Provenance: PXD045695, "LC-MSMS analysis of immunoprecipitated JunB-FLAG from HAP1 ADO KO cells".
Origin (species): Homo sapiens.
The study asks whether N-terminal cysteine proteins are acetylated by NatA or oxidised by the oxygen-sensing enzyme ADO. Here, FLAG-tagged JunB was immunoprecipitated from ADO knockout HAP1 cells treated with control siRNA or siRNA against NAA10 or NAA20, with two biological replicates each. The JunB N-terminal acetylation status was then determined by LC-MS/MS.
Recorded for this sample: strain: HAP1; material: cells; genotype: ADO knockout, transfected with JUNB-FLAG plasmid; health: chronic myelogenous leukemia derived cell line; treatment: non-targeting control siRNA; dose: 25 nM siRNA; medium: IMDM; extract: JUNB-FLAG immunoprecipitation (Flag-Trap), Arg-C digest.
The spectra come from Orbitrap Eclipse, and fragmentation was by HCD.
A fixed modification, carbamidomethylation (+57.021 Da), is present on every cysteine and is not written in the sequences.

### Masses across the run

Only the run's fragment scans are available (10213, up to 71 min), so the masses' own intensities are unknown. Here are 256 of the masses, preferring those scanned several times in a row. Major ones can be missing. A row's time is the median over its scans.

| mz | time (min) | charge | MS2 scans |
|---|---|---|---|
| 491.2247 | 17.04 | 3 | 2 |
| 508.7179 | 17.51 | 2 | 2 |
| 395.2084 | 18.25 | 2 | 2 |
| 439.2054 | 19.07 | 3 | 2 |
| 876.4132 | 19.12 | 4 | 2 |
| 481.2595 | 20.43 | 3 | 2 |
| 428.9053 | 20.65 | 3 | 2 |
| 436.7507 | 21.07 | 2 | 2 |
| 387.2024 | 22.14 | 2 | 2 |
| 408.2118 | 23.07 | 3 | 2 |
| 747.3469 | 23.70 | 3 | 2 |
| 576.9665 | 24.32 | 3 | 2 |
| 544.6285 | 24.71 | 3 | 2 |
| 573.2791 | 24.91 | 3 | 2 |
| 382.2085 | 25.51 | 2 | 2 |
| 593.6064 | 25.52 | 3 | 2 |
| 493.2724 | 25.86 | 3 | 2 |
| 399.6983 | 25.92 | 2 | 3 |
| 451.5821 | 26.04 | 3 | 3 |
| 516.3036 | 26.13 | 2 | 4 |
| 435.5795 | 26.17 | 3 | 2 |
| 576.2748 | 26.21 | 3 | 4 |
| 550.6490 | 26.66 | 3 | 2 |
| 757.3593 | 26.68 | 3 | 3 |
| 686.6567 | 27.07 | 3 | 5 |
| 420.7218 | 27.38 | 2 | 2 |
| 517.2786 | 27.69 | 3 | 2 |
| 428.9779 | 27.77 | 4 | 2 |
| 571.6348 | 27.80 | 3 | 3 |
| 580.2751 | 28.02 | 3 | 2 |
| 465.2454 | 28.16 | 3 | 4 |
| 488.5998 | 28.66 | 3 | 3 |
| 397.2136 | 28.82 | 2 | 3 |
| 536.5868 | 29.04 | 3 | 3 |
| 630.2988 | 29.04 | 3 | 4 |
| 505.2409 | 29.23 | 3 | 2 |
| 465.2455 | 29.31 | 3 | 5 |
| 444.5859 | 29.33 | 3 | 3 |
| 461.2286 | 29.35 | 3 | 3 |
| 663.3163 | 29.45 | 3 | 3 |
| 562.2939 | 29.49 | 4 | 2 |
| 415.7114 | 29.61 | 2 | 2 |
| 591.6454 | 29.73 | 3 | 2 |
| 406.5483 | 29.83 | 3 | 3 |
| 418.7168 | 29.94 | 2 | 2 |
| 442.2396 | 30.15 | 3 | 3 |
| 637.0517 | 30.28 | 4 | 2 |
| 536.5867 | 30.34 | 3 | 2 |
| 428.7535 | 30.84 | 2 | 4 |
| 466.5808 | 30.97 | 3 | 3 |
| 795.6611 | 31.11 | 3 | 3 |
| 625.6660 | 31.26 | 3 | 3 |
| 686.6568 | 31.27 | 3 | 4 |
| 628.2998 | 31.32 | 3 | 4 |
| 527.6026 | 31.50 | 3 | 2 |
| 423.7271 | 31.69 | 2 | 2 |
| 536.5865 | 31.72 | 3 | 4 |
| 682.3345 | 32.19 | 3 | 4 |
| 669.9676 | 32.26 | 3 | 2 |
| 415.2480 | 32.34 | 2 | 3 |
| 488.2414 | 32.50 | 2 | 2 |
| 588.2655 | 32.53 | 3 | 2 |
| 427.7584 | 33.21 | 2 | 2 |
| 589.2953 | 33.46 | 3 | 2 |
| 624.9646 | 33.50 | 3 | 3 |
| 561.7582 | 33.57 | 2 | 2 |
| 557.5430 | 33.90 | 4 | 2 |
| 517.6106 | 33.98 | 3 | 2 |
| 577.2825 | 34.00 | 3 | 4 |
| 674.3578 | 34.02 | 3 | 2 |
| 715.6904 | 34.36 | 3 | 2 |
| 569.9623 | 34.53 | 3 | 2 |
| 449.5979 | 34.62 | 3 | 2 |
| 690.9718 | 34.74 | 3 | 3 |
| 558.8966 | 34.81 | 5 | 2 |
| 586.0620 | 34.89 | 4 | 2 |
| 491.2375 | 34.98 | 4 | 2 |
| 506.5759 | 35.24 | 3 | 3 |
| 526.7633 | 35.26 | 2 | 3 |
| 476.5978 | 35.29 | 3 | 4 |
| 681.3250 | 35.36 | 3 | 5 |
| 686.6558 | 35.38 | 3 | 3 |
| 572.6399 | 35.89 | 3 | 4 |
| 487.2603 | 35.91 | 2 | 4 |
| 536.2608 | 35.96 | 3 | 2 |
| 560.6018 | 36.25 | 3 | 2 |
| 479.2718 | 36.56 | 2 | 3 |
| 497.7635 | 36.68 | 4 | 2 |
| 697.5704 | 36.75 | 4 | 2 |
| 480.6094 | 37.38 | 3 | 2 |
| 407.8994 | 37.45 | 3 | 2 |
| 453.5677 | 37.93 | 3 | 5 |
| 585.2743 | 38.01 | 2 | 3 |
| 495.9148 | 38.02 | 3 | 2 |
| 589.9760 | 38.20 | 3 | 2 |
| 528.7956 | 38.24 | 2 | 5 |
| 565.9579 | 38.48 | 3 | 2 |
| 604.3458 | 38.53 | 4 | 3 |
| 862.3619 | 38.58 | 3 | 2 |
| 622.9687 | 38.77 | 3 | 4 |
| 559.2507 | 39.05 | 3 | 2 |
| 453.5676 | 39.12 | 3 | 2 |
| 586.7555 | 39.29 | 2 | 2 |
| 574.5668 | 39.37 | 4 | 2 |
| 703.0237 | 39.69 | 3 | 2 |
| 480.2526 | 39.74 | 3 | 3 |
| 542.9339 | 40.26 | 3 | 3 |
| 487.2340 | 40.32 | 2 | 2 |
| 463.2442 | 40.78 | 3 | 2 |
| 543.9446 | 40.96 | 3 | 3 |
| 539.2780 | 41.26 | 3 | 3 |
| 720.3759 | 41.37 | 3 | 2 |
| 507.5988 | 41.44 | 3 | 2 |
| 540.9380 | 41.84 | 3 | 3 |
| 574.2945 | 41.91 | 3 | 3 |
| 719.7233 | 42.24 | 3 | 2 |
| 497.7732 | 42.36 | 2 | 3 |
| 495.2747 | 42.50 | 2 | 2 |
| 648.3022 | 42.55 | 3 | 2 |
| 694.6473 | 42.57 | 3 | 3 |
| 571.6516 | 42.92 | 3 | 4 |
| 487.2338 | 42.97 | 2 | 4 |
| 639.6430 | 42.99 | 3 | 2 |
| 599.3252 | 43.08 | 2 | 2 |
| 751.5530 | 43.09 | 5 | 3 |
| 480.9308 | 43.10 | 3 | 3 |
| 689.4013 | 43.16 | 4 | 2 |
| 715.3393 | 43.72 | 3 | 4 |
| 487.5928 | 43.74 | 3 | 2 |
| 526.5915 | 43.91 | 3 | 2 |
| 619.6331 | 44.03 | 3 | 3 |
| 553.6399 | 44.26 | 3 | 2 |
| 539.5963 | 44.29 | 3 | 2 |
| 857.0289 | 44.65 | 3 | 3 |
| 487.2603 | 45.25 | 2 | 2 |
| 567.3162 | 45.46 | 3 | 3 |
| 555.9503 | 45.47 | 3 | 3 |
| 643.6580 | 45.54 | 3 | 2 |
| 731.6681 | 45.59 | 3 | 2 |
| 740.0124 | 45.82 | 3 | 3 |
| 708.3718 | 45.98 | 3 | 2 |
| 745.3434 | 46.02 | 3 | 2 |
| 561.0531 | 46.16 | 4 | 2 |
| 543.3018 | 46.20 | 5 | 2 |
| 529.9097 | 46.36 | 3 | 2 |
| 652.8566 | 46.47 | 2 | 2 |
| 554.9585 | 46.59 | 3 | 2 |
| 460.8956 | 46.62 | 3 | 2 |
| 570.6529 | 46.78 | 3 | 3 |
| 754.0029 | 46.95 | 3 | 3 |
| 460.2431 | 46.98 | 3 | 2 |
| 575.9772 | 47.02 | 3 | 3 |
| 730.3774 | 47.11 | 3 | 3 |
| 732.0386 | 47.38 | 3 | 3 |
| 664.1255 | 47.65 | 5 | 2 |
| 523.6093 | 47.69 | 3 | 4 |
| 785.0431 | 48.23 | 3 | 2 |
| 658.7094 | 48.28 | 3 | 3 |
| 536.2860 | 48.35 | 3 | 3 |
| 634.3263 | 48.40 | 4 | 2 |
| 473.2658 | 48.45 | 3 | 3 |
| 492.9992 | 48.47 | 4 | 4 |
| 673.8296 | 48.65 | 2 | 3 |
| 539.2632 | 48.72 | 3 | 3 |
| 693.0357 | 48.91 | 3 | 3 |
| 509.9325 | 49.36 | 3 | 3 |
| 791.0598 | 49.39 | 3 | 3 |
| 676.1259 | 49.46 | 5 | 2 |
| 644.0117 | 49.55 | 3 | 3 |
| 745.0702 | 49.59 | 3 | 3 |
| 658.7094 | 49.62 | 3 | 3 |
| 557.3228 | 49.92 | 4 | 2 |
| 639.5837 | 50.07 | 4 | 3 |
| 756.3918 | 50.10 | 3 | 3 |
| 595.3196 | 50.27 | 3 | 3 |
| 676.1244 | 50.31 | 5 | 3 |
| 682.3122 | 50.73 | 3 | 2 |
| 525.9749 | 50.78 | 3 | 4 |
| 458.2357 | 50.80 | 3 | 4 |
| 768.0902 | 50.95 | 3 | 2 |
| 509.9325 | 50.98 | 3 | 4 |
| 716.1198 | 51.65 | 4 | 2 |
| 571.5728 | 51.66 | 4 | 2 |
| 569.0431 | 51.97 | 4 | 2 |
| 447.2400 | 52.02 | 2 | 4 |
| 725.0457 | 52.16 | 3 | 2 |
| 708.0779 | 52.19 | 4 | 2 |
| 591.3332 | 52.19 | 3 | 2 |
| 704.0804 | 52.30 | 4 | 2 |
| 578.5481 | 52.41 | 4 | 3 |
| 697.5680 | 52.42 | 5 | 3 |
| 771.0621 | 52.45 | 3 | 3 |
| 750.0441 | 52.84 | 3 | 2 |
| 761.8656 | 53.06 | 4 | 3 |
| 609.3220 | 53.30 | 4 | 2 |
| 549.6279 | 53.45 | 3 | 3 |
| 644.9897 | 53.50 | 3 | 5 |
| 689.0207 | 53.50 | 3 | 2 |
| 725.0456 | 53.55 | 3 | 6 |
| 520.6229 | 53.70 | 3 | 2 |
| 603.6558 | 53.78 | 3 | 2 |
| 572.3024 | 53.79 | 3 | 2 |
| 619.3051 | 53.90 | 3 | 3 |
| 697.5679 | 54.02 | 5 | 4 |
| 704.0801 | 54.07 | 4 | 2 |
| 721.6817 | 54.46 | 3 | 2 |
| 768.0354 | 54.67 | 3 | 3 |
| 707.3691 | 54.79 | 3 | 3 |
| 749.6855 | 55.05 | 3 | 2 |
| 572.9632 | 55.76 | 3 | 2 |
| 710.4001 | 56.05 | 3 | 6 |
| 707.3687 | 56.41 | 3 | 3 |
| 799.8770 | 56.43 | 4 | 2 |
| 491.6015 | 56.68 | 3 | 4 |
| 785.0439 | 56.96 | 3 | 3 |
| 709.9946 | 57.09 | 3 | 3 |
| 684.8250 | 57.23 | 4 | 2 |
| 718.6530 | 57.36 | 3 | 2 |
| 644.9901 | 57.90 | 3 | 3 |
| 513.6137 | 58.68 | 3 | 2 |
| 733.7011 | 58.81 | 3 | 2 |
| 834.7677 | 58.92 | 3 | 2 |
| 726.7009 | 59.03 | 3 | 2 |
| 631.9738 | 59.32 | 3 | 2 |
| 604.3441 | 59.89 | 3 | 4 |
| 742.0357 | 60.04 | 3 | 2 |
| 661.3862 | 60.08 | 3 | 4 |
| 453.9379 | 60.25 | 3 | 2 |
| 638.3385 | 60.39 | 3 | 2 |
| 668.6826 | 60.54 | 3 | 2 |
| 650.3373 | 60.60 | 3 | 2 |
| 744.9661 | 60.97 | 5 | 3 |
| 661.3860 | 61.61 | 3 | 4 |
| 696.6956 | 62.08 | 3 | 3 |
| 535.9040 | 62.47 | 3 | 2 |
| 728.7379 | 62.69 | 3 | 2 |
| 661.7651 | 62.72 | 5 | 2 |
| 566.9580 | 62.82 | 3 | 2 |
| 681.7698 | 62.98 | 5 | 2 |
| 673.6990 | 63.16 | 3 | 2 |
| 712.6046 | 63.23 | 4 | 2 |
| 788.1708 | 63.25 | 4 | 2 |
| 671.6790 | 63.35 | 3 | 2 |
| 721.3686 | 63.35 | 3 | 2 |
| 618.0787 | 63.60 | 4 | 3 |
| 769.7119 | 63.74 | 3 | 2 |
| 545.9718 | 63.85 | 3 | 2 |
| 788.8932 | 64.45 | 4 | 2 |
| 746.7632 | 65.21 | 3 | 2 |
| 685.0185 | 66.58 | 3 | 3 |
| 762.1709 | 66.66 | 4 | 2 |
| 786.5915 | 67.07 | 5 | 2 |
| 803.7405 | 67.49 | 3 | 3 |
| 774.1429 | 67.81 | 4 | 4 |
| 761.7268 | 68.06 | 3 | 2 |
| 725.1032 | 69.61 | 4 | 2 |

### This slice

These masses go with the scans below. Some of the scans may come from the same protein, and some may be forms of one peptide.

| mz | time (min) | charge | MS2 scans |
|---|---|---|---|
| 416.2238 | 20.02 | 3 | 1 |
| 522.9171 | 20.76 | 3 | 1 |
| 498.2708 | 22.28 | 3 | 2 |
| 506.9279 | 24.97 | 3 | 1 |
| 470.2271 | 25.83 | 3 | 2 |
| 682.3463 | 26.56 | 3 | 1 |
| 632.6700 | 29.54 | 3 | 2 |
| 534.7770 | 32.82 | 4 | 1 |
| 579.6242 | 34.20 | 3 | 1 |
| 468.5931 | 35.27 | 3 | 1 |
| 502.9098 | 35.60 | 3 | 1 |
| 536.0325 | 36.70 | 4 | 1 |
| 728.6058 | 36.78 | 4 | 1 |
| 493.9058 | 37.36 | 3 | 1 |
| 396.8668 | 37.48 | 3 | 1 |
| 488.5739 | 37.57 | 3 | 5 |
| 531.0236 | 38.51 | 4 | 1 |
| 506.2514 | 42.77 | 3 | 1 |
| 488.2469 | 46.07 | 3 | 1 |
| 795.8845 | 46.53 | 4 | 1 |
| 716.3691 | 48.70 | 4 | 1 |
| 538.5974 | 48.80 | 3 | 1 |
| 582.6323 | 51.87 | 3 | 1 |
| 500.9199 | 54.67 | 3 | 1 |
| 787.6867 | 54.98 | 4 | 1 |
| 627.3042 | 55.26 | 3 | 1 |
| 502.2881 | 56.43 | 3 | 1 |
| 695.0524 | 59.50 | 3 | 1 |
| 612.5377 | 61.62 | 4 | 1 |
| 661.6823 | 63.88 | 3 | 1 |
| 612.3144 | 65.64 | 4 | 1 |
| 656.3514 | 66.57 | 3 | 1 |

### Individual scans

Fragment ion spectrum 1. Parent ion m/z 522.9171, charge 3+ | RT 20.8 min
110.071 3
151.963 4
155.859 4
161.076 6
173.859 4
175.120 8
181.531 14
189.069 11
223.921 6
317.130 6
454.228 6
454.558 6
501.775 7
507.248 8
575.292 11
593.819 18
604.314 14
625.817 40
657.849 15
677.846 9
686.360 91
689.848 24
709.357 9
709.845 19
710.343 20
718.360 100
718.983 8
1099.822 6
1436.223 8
Possible identities:
1. MGQTM[Oxidation]ERIGSGVER (0.99)
Identified fragments: 718.360 [y13 2+] | 686.360 [y13-CH4SO 2+] | 625.817 [y11 2+] | 689.848 [y12 2+] | 710.343 [y13-NH3 2+ isotope] | 709.845 [y13-NH3 2+] | 593.819 [y11-CH4SO 2+] | 657.849 [y12-CH4SO 2+] | 604.314 [y6] | 189.069 [b2] | 575.292 [y10 2+] | 709.357 [y13-H2O 2+] | 175.120 [y1] | 501.775 [y9 2+] | 317.130 [b3] | 161.076 [a2]

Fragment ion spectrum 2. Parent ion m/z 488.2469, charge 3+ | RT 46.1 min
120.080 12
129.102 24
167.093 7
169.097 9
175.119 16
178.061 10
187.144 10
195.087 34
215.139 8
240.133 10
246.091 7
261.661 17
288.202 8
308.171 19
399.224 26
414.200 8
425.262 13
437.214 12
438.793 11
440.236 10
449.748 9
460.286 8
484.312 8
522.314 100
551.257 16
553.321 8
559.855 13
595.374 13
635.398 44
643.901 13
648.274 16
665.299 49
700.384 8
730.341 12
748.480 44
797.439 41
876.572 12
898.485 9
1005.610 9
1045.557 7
Possible identities:
1. MNTAFTPFLHQR (0.99)
Identified fragments: 797.439 [y6] | 399.224 [y6 2+] | 175.119 [y1] | 648.274 [b6-H2O] | 120.080 [immonium F] | 440.236 [y3] | 898.485 [y7] | 449.748 [y7 2+] | 700.384 [y5] | 553.321 [y4] | 246.091 [b2] | 1045.557 [y8]
Apparently also in the isolation window: GHLENNPALEKLLPHIR/4 at m/z 488.53, with 195.087 [b2] | 288.202 [y2] | 308.171 [b3] | 425.262 [y3] | 437.214 [b4] | 522.314 [y4] | 551.257 [b5] | 635.398 [y5] | 665.299 [b6] | 748.480 [y6] | 876.572 [y7]

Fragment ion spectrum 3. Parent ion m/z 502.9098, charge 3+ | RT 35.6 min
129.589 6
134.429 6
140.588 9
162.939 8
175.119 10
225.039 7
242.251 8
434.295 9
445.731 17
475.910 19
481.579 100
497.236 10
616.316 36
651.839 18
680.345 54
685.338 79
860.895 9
Possible identities:
1. M[Oxidation]GANNLERMGLER (0.90)
Identified fragments: 481.579 [precursor-CH4SO 3+] | 680.345 [y12 2+] | 616.316 [y10 2+] | 651.839 [y11 2+] | 445.731 [y7 2+] | 497.236 [precursor-NH3 3+] | 175.119 [y1]

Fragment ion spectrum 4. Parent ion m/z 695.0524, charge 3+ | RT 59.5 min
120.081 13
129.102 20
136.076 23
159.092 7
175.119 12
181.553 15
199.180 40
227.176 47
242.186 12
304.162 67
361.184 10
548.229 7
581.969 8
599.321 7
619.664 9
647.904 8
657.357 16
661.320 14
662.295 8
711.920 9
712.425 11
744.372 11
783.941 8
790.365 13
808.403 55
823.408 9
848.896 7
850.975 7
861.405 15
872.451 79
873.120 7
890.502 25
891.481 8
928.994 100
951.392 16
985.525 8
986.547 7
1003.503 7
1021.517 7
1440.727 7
Possible identities:
1. LLIKQVRELEAELEDER (0.99)
Identified fragments: 928.994 [y15 2+] | 872.451 [y14 2+] | 304.162 [y2] | 808.403 [y13 2+] | 227.176 [b2] | 199.180 [a2] | 890.502 [b15 2+] | 657.357 [y16 3+] | 861.405 [y7] | 661.320 [y5] | 790.365 [y6] | 175.119 [y1] | 242.186 [internal-IK] | 712.425 [b12 2+ isotope] | 744.372 [y12 2+] | 711.920 [b12 2+] | 619.664 [y15 3+] | 581.969 [y14 3+] | 985.525 [y16 2+] | 548.229 [y4]

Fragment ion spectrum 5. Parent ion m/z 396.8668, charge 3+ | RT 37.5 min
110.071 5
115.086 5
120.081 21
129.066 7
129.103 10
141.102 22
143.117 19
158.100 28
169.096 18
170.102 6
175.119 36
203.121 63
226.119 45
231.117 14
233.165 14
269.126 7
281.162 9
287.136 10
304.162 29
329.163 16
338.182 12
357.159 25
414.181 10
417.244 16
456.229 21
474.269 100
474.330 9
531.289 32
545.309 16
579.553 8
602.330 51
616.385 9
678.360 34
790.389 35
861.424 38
Possible identities:
1. MVPAGMGAGLER (0.99)
Identified fragments: 474.269 [y4] | 203.121 [a2] | 602.330 [y6] | 226.119 [internal-PAG] | 861.424 [y9] | 175.119 [y1] | 790.389 [y8] | 304.162 [y2] | 357.159 [internal-PAGM] | 141.102 [internal-PA-CO] | 456.229 [b5] | 169.096 [internal-PA] | 417.244 [y3] | 545.309 [y5] | 231.117 [b2] | 414.181 [internal-PAGMG] | 287.136 [y2-NH3] | 129.066 [internal-AG]

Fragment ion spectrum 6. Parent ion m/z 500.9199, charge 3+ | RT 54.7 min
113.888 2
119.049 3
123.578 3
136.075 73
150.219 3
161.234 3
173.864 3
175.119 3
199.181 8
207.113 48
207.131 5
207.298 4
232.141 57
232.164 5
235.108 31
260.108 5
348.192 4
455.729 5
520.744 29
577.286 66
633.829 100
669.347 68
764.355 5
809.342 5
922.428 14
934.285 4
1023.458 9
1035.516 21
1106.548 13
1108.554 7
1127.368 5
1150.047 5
Possible identities:
1. YAILMQMRFDGR (0.99)
Identified fragments: 633.829 [y10 2+] | 136.075 [immonium Y] | 669.347 [y11 2+] | 577.286 [y9 2+] | 232.141 [y2] | 207.113 [a2] | 235.108 [b2] | 520.744 [y8 2+] | 1023.458 [y8-NH3] | 260.108 [internal-MQ] | 764.355 [y6-NH3] | 348.192 [b3] | 175.119 [y1]

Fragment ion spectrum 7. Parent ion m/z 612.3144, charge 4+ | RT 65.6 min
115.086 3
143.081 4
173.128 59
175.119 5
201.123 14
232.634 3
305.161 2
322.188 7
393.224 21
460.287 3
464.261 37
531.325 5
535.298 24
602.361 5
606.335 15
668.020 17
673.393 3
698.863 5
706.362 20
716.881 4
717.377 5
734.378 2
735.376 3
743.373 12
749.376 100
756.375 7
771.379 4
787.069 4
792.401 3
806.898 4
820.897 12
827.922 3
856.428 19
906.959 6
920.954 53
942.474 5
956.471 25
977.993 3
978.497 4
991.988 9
Possible identities:
1. SLEDGLNRELREELGEAAAAFR (0.99)
Identified fragments: 749.376 [y20 3+] | 173.128 [a2] | 920.954 [b16 2+] | 464.261 [y4] | 956.471 [b17 2+] | 535.298 [y5] | 393.224 [y3] | 706.362 [y19 3+] | 856.428 [b15 2+] | 668.020 [y18 3+] | 606.335 [y6] | 201.123 [b2] | 991.988 [b18 2+] | 322.188 [y2] | 717.377 [y13 2+ isotope] | 175.119 [y1] | 787.069 [y21 3+] | 716.881 [y13 2+] | 771.379 [b13 2+] | 143.081 [internal-AA] | 792.401 [y8] | 115.086 [internal-AA-CO] | 735.376 [y7] | 827.922 [b14 2+] | 232.634 [y4 2+] | 305.161 [y2-NH3]

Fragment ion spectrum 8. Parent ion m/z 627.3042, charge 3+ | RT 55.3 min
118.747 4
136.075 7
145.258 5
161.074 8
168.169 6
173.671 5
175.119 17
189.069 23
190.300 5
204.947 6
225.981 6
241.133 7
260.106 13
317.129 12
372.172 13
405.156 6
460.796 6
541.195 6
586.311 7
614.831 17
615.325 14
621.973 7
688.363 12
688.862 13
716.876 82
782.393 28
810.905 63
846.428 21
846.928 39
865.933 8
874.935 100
Possible identities:
1. MGAGMGFGLERMAAPIDR (0.99)
Identified fragments: 874.935 [y17 2+] | 716.876 [y13 2+] | 810.905 [y15 2+] | 846.928 [y16 2+ isotope] | 782.393 [y14 2+] | 189.069 [b2] | 846.428 [y16 2+] | 175.119 [y1] | 614.831 [y11 2+] | 688.862 [y12 2+ isotope] | 260.106 [b3] | 317.129 [b4] | 688.363 [y12 2+] | 865.933 [y17-H2O 2+] | 161.074 [a2] | 586.311 [y10 2+]

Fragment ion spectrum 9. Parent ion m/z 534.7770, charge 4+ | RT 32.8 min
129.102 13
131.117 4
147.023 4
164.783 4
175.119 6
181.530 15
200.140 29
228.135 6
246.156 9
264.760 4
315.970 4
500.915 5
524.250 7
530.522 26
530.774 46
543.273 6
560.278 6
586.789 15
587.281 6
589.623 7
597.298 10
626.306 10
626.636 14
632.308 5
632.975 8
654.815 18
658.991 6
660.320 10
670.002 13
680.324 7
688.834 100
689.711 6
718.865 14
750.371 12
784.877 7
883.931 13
Possible identities:
1. KLQAQMKDYQRELEEAR (0.99)
Identified fragments: 530.774 [precursor-NH3 4+ isotope] | 530.522 [precursor-NH3 4+] | 654.815 [y10 2+] | 718.865 [y11 2+] | 670.002 [y16 3+] | 883.931 [y14 2+] | 597.298 [y9 2+] | 246.156 [y2] | 589.623 [y14 3+] | 175.119 [y1] | 632.308 [y15 3+]

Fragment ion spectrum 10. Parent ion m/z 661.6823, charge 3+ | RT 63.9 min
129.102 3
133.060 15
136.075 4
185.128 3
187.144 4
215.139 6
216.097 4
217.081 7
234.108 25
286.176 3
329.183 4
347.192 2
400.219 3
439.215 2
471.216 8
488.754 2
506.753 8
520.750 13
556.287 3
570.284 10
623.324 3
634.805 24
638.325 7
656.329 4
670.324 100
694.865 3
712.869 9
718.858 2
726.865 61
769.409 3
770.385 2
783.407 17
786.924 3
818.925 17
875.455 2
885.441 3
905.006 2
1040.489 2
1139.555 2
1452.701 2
Possible identities:
1. SLREHM[Oxidation]GNVVEALIALTN (0.99)
Identified fragments: 670.324 [b12 2+] | 726.865 [b13 2+] | 234.108 [y2] | 634.805 [b11 2+] | 783.407 [b14 2+] | 818.925 [b15 2+] | 133.060 [y1] | 520.750 [b9 2+] | 570.284 [b10 2+] | 471.216 [b8 2+] | 217.081 [y2-NH3] | 215.139 [internal-LT] | 187.144 [internal-LT-CO] | 216.097 [y2-H2O] | 329.183 [y3-H2O] | 623.324 [b5] | 400.219 [y4-H2O] | 185.128 [internal-AL] | 286.176 [internal-ALT] | 347.192 [y3] | 1139.555 [b10] | 1040.489 [b9]

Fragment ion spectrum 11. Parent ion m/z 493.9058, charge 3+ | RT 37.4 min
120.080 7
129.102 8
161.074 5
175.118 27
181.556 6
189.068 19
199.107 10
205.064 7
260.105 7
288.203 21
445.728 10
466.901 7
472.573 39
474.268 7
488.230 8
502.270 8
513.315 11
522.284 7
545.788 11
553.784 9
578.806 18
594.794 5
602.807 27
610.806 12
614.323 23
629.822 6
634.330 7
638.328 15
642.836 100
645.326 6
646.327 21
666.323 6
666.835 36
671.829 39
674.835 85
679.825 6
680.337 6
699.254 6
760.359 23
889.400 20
Possible identities:
1. M[Oxidation]GANSLERMGLER (0.80)
2. MGANSLERM[Oxidation]GLER (0.15)
These differ only in where the modification sits.
Identified fragments under the best match: 472.573 [precursor-CH4SO 3+] | 666.835 [y12 2+] | 602.807 [y10 2+] | 175.118 [y1] | 638.328 [y11 2+] | 545.788 [y9 2+] | 445.728 [y7 2+] | 488.230 [precursor-NH3 3+] | 502.270 [y8 2+] | 474.268 [y4] | 205.064 [b2]

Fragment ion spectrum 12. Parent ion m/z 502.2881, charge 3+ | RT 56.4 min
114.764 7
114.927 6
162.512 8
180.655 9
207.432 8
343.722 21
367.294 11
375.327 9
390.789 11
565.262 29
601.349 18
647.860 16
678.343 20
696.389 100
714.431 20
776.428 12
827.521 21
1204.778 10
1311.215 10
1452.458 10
Possible identities:
1. IPLRYAILMQMR (0.90)
Identified fragments: 696.389 [y11 2+] | 565.262 [y4] | 827.521 [b7] | 678.343 [y5] | 714.431 [b6] | 601.349 [internal-PLRYA] | 647.860 [y10 2+]

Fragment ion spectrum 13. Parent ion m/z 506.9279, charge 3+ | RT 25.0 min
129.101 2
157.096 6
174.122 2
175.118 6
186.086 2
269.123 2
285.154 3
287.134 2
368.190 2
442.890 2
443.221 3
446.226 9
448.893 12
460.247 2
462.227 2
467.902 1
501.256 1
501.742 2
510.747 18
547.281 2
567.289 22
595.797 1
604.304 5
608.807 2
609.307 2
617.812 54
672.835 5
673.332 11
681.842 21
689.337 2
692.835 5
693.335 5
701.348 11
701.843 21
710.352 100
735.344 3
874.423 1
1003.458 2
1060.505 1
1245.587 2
Possible identities:
1. VGQTIERMGSGVER (0.99)
Identified fragments: 710.352 [y13 2+] | 617.812 [y11 2+] | 567.289 [y10 2+] | 681.842 [y12 2+] | 701.843 [y13-NH3 2+] | 510.747 [y9 2+] | 673.332 [y12-NH3 2+] | 701.348 [y13-H2O 2+] | 446.226 [y8 2+] | 157.096 [b2] | 175.118 [y1] | 672.835 [b13 2+] | 604.304 [y6] | 735.344 [y7] | 443.221 [y4-NH3] | 285.154 [b3] | 547.281 [y5] | 129.101 [a2] | 460.247 [y4] | 501.742 [y9-H2O 2+] | 609.307 [y11-H2O 2+ isotope] | 1003.458 [y9-NH3] | 287.134 [y2-NH3] | 608.807 [y11-H2O 2+] | 186.086 [internal-GQ] | 368.190 [b4-H2O] | 874.423 [y8-NH3] | 501.256 [precursor-NH3 3+]

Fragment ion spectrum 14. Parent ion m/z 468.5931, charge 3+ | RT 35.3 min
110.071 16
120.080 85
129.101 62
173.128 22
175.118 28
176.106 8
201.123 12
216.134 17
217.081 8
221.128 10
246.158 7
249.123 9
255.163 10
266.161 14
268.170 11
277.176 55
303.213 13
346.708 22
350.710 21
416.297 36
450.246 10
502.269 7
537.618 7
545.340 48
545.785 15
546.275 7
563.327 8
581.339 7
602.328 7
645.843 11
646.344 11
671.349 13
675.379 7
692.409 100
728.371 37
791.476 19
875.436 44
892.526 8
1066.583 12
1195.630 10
Possible identities:
1. LSISKFGPGDQVR (0.99)
Identified fragments: 120.080 [immonium F] | 875.436 [y8] | 728.371 [y7] | 175.118 [y1] | 173.128 [a2] | 545.785 [y10 2+] | 671.349 [y6] | 201.123 [b2] | 646.344 [y12 2+ isotope] | 645.843 [y12 2+] | 502.269 [y9 2+] | 602.328 [y11 2+]
Apparently also in the isolation window: HKTTIFTDAKESSTVFELKR/5 at m/z 468.45, with 266.161 [b2] | 303.213 [y2] | 416.297 [y3] | 545.340 [y4] | 581.339 [b5] | 692.409 [y5] | 791.476 [y6] | 892.526 [y7] | 1066.583 [y9] | 1195.630 [y10]

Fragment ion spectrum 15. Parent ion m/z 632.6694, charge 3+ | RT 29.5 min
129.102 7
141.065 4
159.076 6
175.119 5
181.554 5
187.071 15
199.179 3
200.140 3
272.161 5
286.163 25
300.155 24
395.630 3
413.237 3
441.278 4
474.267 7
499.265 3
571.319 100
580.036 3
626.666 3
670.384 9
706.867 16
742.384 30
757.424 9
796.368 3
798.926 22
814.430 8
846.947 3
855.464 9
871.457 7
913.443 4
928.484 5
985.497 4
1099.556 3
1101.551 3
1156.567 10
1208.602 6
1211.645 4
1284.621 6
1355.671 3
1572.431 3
Possible identities:
1. GEIIAKQGGGGGGGSVPGIER (0.99)
Identified fragments: 571.319 [y5] | 742.384 [y17 2+] | 286.163 [y5 2+] | 300.155 [b3] | 798.926 [y18 2+] | 706.867 [y16 2+] | 187.071 [b2] | 1156.567 [y14] | 670.384 [y6] | 855.464 [y19 2+] | 757.424 [y7] | 814.430 [y8] | 871.457 [y9] | 474.267 [y4] | 1208.602 [b15-H2O] | 159.076 [a2] | 1284.621 [y15] | 928.484 [y10] | 175.119 [y1] | 272.161 [a3] | 985.497 [y11] | 441.278 [internal-IAKQ] | 626.666 [precursor-H2O 3+] | 200.140 [internal-AK] | 846.947 [y19-NH3 2+] | 1099.556 [y13] | 413.237 [b4]

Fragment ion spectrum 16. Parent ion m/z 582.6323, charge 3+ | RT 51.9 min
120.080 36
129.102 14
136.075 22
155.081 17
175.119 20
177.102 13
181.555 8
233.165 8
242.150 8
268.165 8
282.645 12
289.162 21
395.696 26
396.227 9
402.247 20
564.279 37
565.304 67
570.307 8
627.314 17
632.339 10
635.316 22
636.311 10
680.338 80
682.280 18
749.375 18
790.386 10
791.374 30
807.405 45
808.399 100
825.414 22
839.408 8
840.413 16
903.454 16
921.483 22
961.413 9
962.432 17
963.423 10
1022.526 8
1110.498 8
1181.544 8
Possible identities:
1. GPIQSSGPTIQDYLNR (0.90)
Identified fragments: 808.399 [y6] | 680.338 [y5] | 565.304 [y4] | 807.405 [b9-H2O] | 791.374 [y6-NH3] | 395.696 [y6-H2O 2+] | 136.075 [immonium Y] | 825.414 [b9] | 921.483 [y7] | 289.162 [y2] | 175.119 [y1] | 402.247 [y3] | 627.314 [b7] | 155.081 [b2] | 790.386 [y6-H2O] | 396.227 [b4] | 1022.526 [y8] | 242.150 [internal-IQ] | 268.165 [b3]

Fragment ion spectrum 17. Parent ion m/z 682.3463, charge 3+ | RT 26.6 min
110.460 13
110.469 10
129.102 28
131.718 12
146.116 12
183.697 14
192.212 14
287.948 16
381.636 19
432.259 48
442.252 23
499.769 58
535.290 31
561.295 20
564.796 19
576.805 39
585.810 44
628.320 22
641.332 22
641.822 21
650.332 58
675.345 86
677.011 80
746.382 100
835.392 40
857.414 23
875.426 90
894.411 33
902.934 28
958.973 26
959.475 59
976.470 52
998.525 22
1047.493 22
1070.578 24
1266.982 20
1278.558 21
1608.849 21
Possible identities:
1. KLQRELDDATEANEGLSR (0.99)
Identified fragments: 746.382 [y7] | 875.426 [y8] | 675.345 [y6] | 959.475 [y17 2+ isotope] | 499.769 [b8 2+] | 650.332 [b11 2+] | 976.470 [y9] | 432.259 [y4] | 585.810 [b10 2+] | 576.805 [b10-H2O 2+] | 535.290 [b9 2+] | 958.973 [y17 2+] | 442.252 [b7 2+] | 857.414 [y8-H2O] | 641.332 [b11-H2O 2+] | 998.525 [b8] | 641.822 [b11-NH3 2+] | 561.295 [y5]

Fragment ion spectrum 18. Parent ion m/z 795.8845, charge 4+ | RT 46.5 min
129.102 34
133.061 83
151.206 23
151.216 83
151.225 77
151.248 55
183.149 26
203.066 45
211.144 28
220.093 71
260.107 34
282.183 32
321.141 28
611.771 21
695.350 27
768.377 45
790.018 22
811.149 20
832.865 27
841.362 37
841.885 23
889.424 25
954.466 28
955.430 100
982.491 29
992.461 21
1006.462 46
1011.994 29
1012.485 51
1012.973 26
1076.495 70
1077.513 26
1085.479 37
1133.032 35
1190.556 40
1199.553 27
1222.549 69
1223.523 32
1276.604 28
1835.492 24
Possible identities:
1. VCKSCYSSLHPTSSSIDLELDKPIAATSN (0.90)
Identified fragments: 955.430 [b17 2+] | 133.061 [y1] | 220.093 [y2] | 1076.495 [b19 2+] | 1222.549 [b10] | 203.066 [y2-NH3] | 1190.556 [b21 2+] | 1085.479 [b9] | 841.362 [b15 2+] | 1133.032 [b20 2+] | 260.107 [b2] | 282.183 [internal-PIA] | 211.144 [internal-PI] | 321.141 [y3] | 832.865 [b15-NH3 2+] | 183.149 [internal-PI-CO] | 611.771 [b10 2+]

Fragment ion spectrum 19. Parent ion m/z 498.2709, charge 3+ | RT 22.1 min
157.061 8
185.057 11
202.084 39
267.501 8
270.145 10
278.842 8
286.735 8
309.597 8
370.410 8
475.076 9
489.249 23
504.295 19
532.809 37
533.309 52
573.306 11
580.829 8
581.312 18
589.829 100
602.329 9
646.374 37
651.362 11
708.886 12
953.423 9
Possible identities:
1. SNINGPGTPRPLNR (0.90)
Identified fragments: 589.829 [y11 2+] | 202.084 [b2] | 532.809 [y10 2+] | 646.374 [y12 2+] | 489.249 [b10-NH3 2+] | 504.295 [y9 2+] | 581.312 [y11-NH3 2+] | 185.057 [b2-NH3] | 580.829 [y11-H2O 2+]

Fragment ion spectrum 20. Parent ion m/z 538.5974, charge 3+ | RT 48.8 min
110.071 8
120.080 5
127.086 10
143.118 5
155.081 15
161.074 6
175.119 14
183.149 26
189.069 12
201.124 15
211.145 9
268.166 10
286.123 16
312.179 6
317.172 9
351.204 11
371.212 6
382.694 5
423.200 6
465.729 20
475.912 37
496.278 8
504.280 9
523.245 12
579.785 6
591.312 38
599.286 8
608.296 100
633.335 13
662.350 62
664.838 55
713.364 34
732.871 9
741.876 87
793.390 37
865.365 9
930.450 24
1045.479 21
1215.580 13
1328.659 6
Possible identities:
1. MGPLGLDHMASSIER (0.99)
Identified fragments: 608.296 [y11 2+] | 741.876 [y14 2+] | 662.350 [y6] | 664.838 [y12 2+] | 591.312 [y5] | 793.390 [y7] | 475.912 [y13 3+] | 713.364 [y13 2+] | 183.149 [internal-PL-CO] | 930.450 [y8] | 1045.479 [y9] | 465.729 [y8 2+] | 286.123 [b3] | 201.124 [internal-SI] | 155.081 [internal-GP] | 175.119 [y1] | 633.335 [internal-PLGLDH] | 1215.580 [y11] | 523.245 [y9 2+] | 189.069 [b2] | 268.166 [internal-GPL] | 127.086 [internal-GP-CO] | 504.280 [y4] | 732.871 [y14-H2O 2+] | 211.145 [internal-PL] | 496.278 [internal-PLGLD] | 599.286 [y11-H2O 2+] | 110.071 [immonium H] | 161.074 [a2] | 1328.659 [y12] | 579.785 [y10 2+] | 423.200 [internal-GLDH]

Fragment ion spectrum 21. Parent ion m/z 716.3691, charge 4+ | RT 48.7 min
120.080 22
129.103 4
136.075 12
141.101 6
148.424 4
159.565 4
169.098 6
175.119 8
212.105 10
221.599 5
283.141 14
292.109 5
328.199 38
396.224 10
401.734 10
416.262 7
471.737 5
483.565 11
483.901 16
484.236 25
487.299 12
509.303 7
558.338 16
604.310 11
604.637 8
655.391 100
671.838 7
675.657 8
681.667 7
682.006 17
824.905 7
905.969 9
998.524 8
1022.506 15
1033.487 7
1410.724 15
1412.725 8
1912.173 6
Possible identities: no peptide assigned

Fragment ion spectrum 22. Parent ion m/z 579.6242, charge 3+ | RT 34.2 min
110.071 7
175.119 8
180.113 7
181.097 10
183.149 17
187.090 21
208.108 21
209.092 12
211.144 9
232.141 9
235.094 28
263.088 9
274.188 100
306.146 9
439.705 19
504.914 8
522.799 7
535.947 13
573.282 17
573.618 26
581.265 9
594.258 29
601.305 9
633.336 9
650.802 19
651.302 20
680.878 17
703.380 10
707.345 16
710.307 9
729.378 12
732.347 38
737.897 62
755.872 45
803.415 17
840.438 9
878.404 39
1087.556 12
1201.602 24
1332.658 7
Possible identities:
1. MMNGMKLSGREIDVR (0.90)
Identified fragments: 274.188 [y2] | 737.897 [y13 2+] | 732.347 [b13 2+] | 235.094 [a2] | 573.618 [precursor-H2O 3+] | 803.415 [y14 2+] | 680.878 [y12 2+] | 535.947 [y14 3+] | 729.378 [y13-NH3 2+] | 263.088 [b2] | 175.119 [y1] | 522.799 [y9 2+]

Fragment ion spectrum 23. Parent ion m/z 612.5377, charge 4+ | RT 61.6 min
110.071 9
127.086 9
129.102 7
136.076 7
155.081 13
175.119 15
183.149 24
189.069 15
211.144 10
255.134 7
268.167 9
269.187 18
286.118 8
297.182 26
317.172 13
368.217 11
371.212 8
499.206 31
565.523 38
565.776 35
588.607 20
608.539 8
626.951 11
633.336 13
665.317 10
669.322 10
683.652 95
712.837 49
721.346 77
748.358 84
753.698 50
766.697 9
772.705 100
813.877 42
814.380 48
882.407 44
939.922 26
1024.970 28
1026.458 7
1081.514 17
Relative to scan 20, this peptide measures about 833.35 Da heavier. Shared peaks include scan 20's b2 and y1. Moved by the same mass, divided by the ion's charge: that scan's y8 2+ to 882.407 (y15 2+ here), y9 2+ to 939.922 (y16 2+ here), y11 2+ to 1024.970 (y18 2+ here), y12 2+ to 1081.514 (y19 2+ here), y13 3+ to 753.698 (y20 3+ here).
Possible identities:
1. MGPLGLDHMASSIERMGQTMER (0.99)
Identified fragments: 772.705 [y21 3+] | 683.652 [y18 3+] | 748.358 [y13 2+] | 721.346 [y19 3+] | 753.698 [y20 3+] | 712.837 [y12 2+] | 814.380 [y14 2+ isotope] | 882.407 [y15 2+] | 813.877 [y14 2+] | 565.523 [y20 4+] | 565.776 [y20 4+ isotope] | 1024.970 [y18 2+] | 939.922 [y16 2+] | 183.149 [internal-PL-CO] | 588.607 [y15 3+] | 1081.514 [y19 2+] | 175.119 [y1] | 189.069 [b2] | 155.081 [internal-GP] | 633.336 [internal-PLGLDH] | 626.951 [y16 3+] | 669.322 [y11 2+] | 211.144 [internal-PL] | 268.167 [internal-GPL] | 127.086 [internal-GP-CO] | 110.071 [immonium H]

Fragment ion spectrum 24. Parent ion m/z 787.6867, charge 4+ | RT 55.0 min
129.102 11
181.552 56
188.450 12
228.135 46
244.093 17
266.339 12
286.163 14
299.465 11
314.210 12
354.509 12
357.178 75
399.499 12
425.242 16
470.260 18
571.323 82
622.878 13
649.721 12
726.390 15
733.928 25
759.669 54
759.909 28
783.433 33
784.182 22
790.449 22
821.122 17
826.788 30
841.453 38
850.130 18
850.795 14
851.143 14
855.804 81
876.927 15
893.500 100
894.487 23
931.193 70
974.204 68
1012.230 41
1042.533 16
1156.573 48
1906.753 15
Compared with scan 15, this peptide measures about 1251.73 Da heavier. Shared peaks include scan 15's y5, y5 2+ and y14.
Possible identities:
1. INEILSNALKRGEIIAKQGGGGGGGSVPGIER (0.90)
Identified fragments: 893.500 [y28 3+] | 571.323 [y5] | 855.804 [y27 3+] | 357.178 [b3] | 931.193 [y29 3+] | 974.204 [y30 3+] | 1156.573 [y14] | 228.135 [b2] | 1012.230 [y31 3+] | 783.433 [precursor-NH3 4+] | 826.788 [b26 3+] | 470.260 [b4] | 244.093 [internal-NE] | 1042.533 [y12] | 286.163 [y5 2+] | 314.210 [internal-ILS]

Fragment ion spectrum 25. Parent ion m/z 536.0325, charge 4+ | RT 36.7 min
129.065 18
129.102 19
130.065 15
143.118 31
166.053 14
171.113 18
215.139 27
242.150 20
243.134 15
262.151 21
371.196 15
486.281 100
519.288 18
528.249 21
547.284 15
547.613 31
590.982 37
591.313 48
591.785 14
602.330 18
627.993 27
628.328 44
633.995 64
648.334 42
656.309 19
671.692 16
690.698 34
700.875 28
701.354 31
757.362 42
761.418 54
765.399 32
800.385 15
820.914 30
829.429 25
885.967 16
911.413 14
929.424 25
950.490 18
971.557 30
Possible identities:
1. AGIEIQEGKEDPLLEKESR (0.99)
Identified fragments: 486.281 [y8 2+] | 633.995 [y16 3+] | 761.418 [y6] | 591.313 [y15 3+ isotope] | 648.334 [y5] | 590.982 [y15 3+] | 690.698 [y18 3+] | 765.399 [y13 2+] | 143.118 [internal-GI-CO] | 820.914 [y14-NH3 2+] | 971.557 [y8] | 700.875 [y12 2+] | 215.139 [internal-IE-CO] | 829.429 [y14 2+] | 262.151 [y2] | 242.150 [b3] | 519.288 [y4] | 950.490 [y16 2+] | 129.065 [b2] | 171.113 [internal-GI] | 671.692 [y17 3+] | 885.967 [y15 2+] | 243.134 [internal-IE] | 371.196 [b4]

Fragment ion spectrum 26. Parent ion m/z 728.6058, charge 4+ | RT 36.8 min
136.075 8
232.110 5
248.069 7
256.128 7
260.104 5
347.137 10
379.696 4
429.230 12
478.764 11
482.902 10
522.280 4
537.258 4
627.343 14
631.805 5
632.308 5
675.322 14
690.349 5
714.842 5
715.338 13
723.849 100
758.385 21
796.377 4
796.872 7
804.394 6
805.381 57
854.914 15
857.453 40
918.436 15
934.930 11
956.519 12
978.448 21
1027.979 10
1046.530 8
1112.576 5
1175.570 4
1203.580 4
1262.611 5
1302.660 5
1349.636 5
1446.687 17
Possible identities:
1. GVEKNVMVVSCVYPSSEKNNSNSLNR (0.99)
Identified fragments: 723.849 [y13 2+] | 805.381 [y14 2+] | 857.453 [b8] | 758.385 [b7] | 978.448 [y17 2+] | 1446.687 [y13] | 918.436 [y8] | 854.914 [y15 2+] | 675.322 [y12 2+] | 627.343 [b6] | 715.338 [y13-NH3 2+] | 956.519 [b9] | 429.230 [b8 2+] | 478.764 [b9 2+] | 934.930 [y16 2+] | 482.902 [y13 3+] | 347.137 [internal-VSC] | 1027.979 [y18 2+] | 136.075 [immonium Y] | 1046.530 [y9] | 256.128 [b5-NH3 2+] | 248.069 [internal-SC] | 796.872 [y14-NH3 2+] | 804.394 [y7] | 690.349 [y6] | 1349.636 [y12] | 714.842 [y13-H2O 2+] | 1302.660 [b12] | 232.110 [internal-CV-CO] | 632.308 [y11 2+ isotope] | 1262.611 [y11] | 631.805 [y11 2+] | 260.104 [internal-CV] | 1203.580 [b11] | 379.696 [b7 2+] | 1175.570 [y10] | 537.258 [y14 3+] | 522.280 [b10 2+] | 796.377 [y14-H2O 2+]

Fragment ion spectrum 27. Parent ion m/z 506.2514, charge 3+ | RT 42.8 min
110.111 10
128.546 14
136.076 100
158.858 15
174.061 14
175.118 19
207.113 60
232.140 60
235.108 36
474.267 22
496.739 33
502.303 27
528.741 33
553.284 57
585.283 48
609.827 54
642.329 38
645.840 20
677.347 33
Against scan 6, this peptide measures about 15.99 Da heavier. Shared peaks include that scan's b2, y1 and y2. Shifted by that mass, divided by the ion's charge: that scan's y8 2+ to 528.741, y9 2+ to 585.283, y11 2+ to 677.347.
Possible identities:
1. YAILM[Oxidation]QMRFDGR (0.60)
2. YAILMQM[Oxidation]RFDGR (0.40)
These differ only in where the modification sits.
Identified fragments under the best match: 136.076 [immonium Y] | 232.140 [y2] | 207.113 [a2] | 553.284 [y9-CH4SO 2+] | 585.283 [y9 2+] | 235.108 [b2] | 677.347 [y11 2+] | 528.741 [y8 2+] | 496.739 [y8-CH4SO 2+] | 175.118 [y1]

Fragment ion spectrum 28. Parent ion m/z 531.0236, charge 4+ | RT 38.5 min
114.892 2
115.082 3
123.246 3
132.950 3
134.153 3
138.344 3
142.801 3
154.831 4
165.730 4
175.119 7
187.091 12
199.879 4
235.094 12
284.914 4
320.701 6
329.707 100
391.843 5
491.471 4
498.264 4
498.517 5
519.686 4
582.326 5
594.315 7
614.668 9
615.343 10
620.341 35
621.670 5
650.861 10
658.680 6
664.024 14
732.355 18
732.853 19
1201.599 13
Against scan 22, this peptide measures about 384.21 Da heavier. The peaks in common include scan 22's b13 2+ and y1. Moved by the same mass, divided by the ion's charge: that scan's y14 3+ to 664.024 (y17 3+ here).
Possible identities:
1. MMNGMKLSGREIDVRIDR (0.90)
Identified fragments: 329.707 [y5 2+] | 620.341 [y16 3+] | 732.853 [b13 2+ isotope] | 732.355 [b13 2+] | 664.024 [y17 3+] | 235.094 [a2] | 175.119 [y1] | 320.701 [y5-H2O 2+] | 582.326 [y15 3+]

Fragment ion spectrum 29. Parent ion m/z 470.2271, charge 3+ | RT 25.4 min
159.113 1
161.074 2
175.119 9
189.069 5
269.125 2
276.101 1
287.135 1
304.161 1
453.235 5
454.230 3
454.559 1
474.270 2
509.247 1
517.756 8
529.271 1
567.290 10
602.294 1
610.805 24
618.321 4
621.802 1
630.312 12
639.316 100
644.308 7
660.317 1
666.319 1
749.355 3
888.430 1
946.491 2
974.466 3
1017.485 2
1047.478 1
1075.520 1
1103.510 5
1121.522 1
Possible identities:
1. MGSVERMGSGIER (0.99)
Identified fragments: 639.316 [y12 2+] | 610.805 [y11 2+] | 630.312 [y12-H2O 2+] | 567.290 [y10 2+] | 175.119 [y1] | 517.756 [y9 2+] | 453.235 [y8 2+] | 189.069 [b2] | 618.321 [y6] | 749.355 [y7] | 1017.485 [y9-NH3] | 161.074 [a2] | 474.270 [y4] | 509.247 [y9-NH3 2+] | 276.101 [b3] | 304.161 [y2] | 287.135 [y2-NH3] | 602.294 [y11-NH3 2+] | 888.430 [y8-NH3] | 660.317 [b6]

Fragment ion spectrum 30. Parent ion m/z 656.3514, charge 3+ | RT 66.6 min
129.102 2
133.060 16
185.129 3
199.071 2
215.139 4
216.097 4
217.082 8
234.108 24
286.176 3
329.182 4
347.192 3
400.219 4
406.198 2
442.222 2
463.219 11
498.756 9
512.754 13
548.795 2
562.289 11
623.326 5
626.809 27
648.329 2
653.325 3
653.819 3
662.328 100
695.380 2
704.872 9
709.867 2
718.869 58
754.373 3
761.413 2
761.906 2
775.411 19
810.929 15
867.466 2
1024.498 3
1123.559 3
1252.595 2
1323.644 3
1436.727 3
Against scan 10, this peptide measures about 15.99 Da lighter. Shared peaks include scan 10's b5, y1, y2 and y3. Moved by the same mass, divided by the ion's charge: that scan's b8 2+ to 463.219, b9 to 1024.498, b9 2+ to 512.754, b10 to 1123.559, b10 2+ to 562.289.
Possible identities:
1. SLREHMGNVVEALIALTN (0.99)
Identified fragments: 662.328 [b12 2+] | 718.869 [b13 2+] | 626.809 [b11 2+] | 234.108 [y2] | 775.411 [b14 2+] | 133.060 [y1] | 810.929 [b15 2+] | 512.754 [b9 2+] | 562.289 [b10 2+] | 463.219 [b8 2+] | 217.082 [y2-NH3] | 623.326 [b5] | 400.219 [y4-H2O] | 215.139 [internal-LT] | 329.182 [y3-H2O] | 216.097 [y2-H2O] | 1323.644 [b12] | 754.373 [b6] | 1024.498 [b9] | 185.129 [internal-AL] | 1436.727 [b13] | 653.819 [b12-NH3 2+] | 286.176 [internal-ALT] | 1123.559 [b10] | 653.325 [b12-H2O 2+] | 347.192 [y3] | 406.198 [b7 2+] | 867.466 [b16 2+] | 709.867 [b13-H2O 2+]

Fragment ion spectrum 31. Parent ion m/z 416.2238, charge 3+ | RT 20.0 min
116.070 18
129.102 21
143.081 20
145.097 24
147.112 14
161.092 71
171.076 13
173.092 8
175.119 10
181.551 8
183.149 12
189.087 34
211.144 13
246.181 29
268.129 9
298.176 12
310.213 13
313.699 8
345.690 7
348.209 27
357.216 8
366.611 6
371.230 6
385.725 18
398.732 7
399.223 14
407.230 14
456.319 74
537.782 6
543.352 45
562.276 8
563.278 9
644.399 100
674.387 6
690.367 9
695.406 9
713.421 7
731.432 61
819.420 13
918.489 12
Possible identities:
1. TAGVVEKMQQR (0.90)
Identified fragments: 145.097 [a2] | 819.420 [y6] | 918.489 [y7] | 175.119 [y1] | 690.367 [y5] | 562.276 [y4] | 173.092 [b2] | 345.690 [y5 2+] | 537.782 [y9 2+]

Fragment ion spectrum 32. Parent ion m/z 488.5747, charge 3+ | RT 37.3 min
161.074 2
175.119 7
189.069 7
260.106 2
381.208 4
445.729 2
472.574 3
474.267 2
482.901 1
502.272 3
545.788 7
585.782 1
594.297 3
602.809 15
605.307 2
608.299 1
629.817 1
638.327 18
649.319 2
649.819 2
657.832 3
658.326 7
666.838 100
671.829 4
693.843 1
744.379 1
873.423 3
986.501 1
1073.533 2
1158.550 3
Possible identities:
1. MGANSLERMGLER (0.99)
Identified fragments: 666.838 [y12 2+] | 638.327 [y11 2+] | 602.809 [y10 2+] | 658.326 [y12-NH3 2+] | 545.788 [y9 2+] | 189.069 [b2] | 175.119 [y1] | 381.208 [y6 2+] | 502.272 [y8 2+] | 873.423 [y7-NH3] | 594.297 [y10-NH3 2+] | 657.832 [y12-H2O 2+] | 605.307 [y5] | 161.074 [a2] | 260.106 [b3] | 474.267 [y4] | 445.729 [y7 2+] | 1073.533 [y9-NH3] | 482.901 [precursor-NH3 3+] | 744.379 [y6-NH3] | 986.501 [y8-NH3] | 629.817 [y11-NH3 2+]

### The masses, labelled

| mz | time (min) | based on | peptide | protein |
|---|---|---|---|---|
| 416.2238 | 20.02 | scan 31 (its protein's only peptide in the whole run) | TAGVVEKMQQR | SURF6 (rests on one peptide) |
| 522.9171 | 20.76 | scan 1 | MGQTM[Oxidation]ERIGSGVER | HNRNPM |
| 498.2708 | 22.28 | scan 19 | SNINGPGTPRPLNR | PPP4R2 |
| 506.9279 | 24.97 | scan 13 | VGQTIERMGSGVER | HNRNPM |
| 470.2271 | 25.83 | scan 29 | MGSVERMGSGIER | HNRNPM |
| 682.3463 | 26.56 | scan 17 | KLQRELDDATEANEGLSR | MYH10 |
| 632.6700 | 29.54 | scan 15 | GEIIAKQGGGGGGGSVPGIER | HNRNPM |
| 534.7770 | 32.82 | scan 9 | KLQAQMKDYQRELEEAR | MYH10 |
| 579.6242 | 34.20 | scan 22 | MMNGMKLSGREIDVR | HNRNPM |
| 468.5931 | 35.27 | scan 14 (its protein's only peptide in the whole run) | LSISKFGPGDQVR | ACAP2 (rests on one peptide) |
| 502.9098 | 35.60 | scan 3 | M[Oxidation]GANNLERMGLER | HNRNPM |
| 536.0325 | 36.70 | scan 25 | AGIEIQEGKEDPLLEKESR | MTMR3 |
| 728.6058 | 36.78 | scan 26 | GVEKNVMVVSCVYPSSEKNNSNSLNR | PPP4R2 |
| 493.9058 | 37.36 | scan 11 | M[Oxidation]GANSLERMGLER (site uncertain) | HNRNPM |
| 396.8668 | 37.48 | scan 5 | MVPAGMGAGLER | HNRNPM |
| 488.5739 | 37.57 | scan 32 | MGANSLERMGLER | HNRNPM |
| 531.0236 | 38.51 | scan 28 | MMNGMKLSGREIDVRIDR | HNRNPM |
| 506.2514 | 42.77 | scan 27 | YAILM[Oxidation]QMRFDGR (site uncertain) | NUDT16 |
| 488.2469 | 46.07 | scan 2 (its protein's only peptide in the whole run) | MNTAFTPFLHQR | FLCN (rests on one peptide) |
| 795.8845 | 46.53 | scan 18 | VCKSCYSSLHPTSSSIDLELDKPIAATSN | MTMR3 |
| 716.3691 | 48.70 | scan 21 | unassigned | - |
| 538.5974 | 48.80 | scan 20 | MGPLGLDHMASSIER | HNRNPM |
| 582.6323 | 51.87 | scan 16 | GPIQSSGPTIQDYLNR | - |
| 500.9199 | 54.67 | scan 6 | YAILMQMRFDGR | NUDT16 |
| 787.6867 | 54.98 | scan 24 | INEILSNALKRGEIIAKQGGGGGGGSVPGIER | HNRNPM |
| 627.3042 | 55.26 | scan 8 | MGAGMGFGLERMAAPIDR | HNRNPM |
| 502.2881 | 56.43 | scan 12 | IPLRYAILMQMR | NUDT16 |
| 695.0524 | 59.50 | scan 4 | LLIKQVRELEAELEDER | MYH10 |
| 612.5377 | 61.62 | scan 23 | MGPLGLDHMASSIERMGQTMER | HNRNPM |
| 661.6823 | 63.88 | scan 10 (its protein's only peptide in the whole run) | SLREHM[Oxidation]GNVVEALIALTN | HYPK (rests on one peptide) |
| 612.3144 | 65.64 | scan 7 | SLEDGLNRELREELGEAAAAFR | NUDT16 |
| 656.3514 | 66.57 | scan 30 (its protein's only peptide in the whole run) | SLREHMGNVVEALIALTN | HYPK (rests on one peptide) |

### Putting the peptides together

- Scans 1, 3, 5, 8, 11, 13, 15, 20, 22, 23, 24, 28, 29 and 32: 13 peptides of Heterogeneous nuclear ribonucleoprotein M (HNRNPM, P52272). These scans cover residues 372-403, 444-517, 532-543, 558-583 and 711-728 of its 730 residues.
- Scans 4, 9 and 17: 3 peptides of Myosin-10 (MYH10, P35580). These scans cover residues 1593-1609, 1649-1665 and 1902-1919 of its 1976 residues.
- Scans 6, 7, 12 and 27: 3 peptides of U8 snoRNA-decapping enzyme (NUDT16, Q96DE0). These scans cover residues 39-54 and 68-89 of its 195 residues.
- Scans 18 and 25: 2 peptides of Phosphatidylinositol-3,5-bisphosphate 3-phosphatase MTMR3 (MTMR3, Q13615). These scans cover residues 710-728 and 1170-1198 of its 1198 residues.
- Scans 19 and 26: 2 peptides of Serine/threonine-protein phosphatase 4 regulatory subunit 2 (PPP4R2, Q9NY27). These scans cover residues 124-149 and 166-179 of its 417 residues.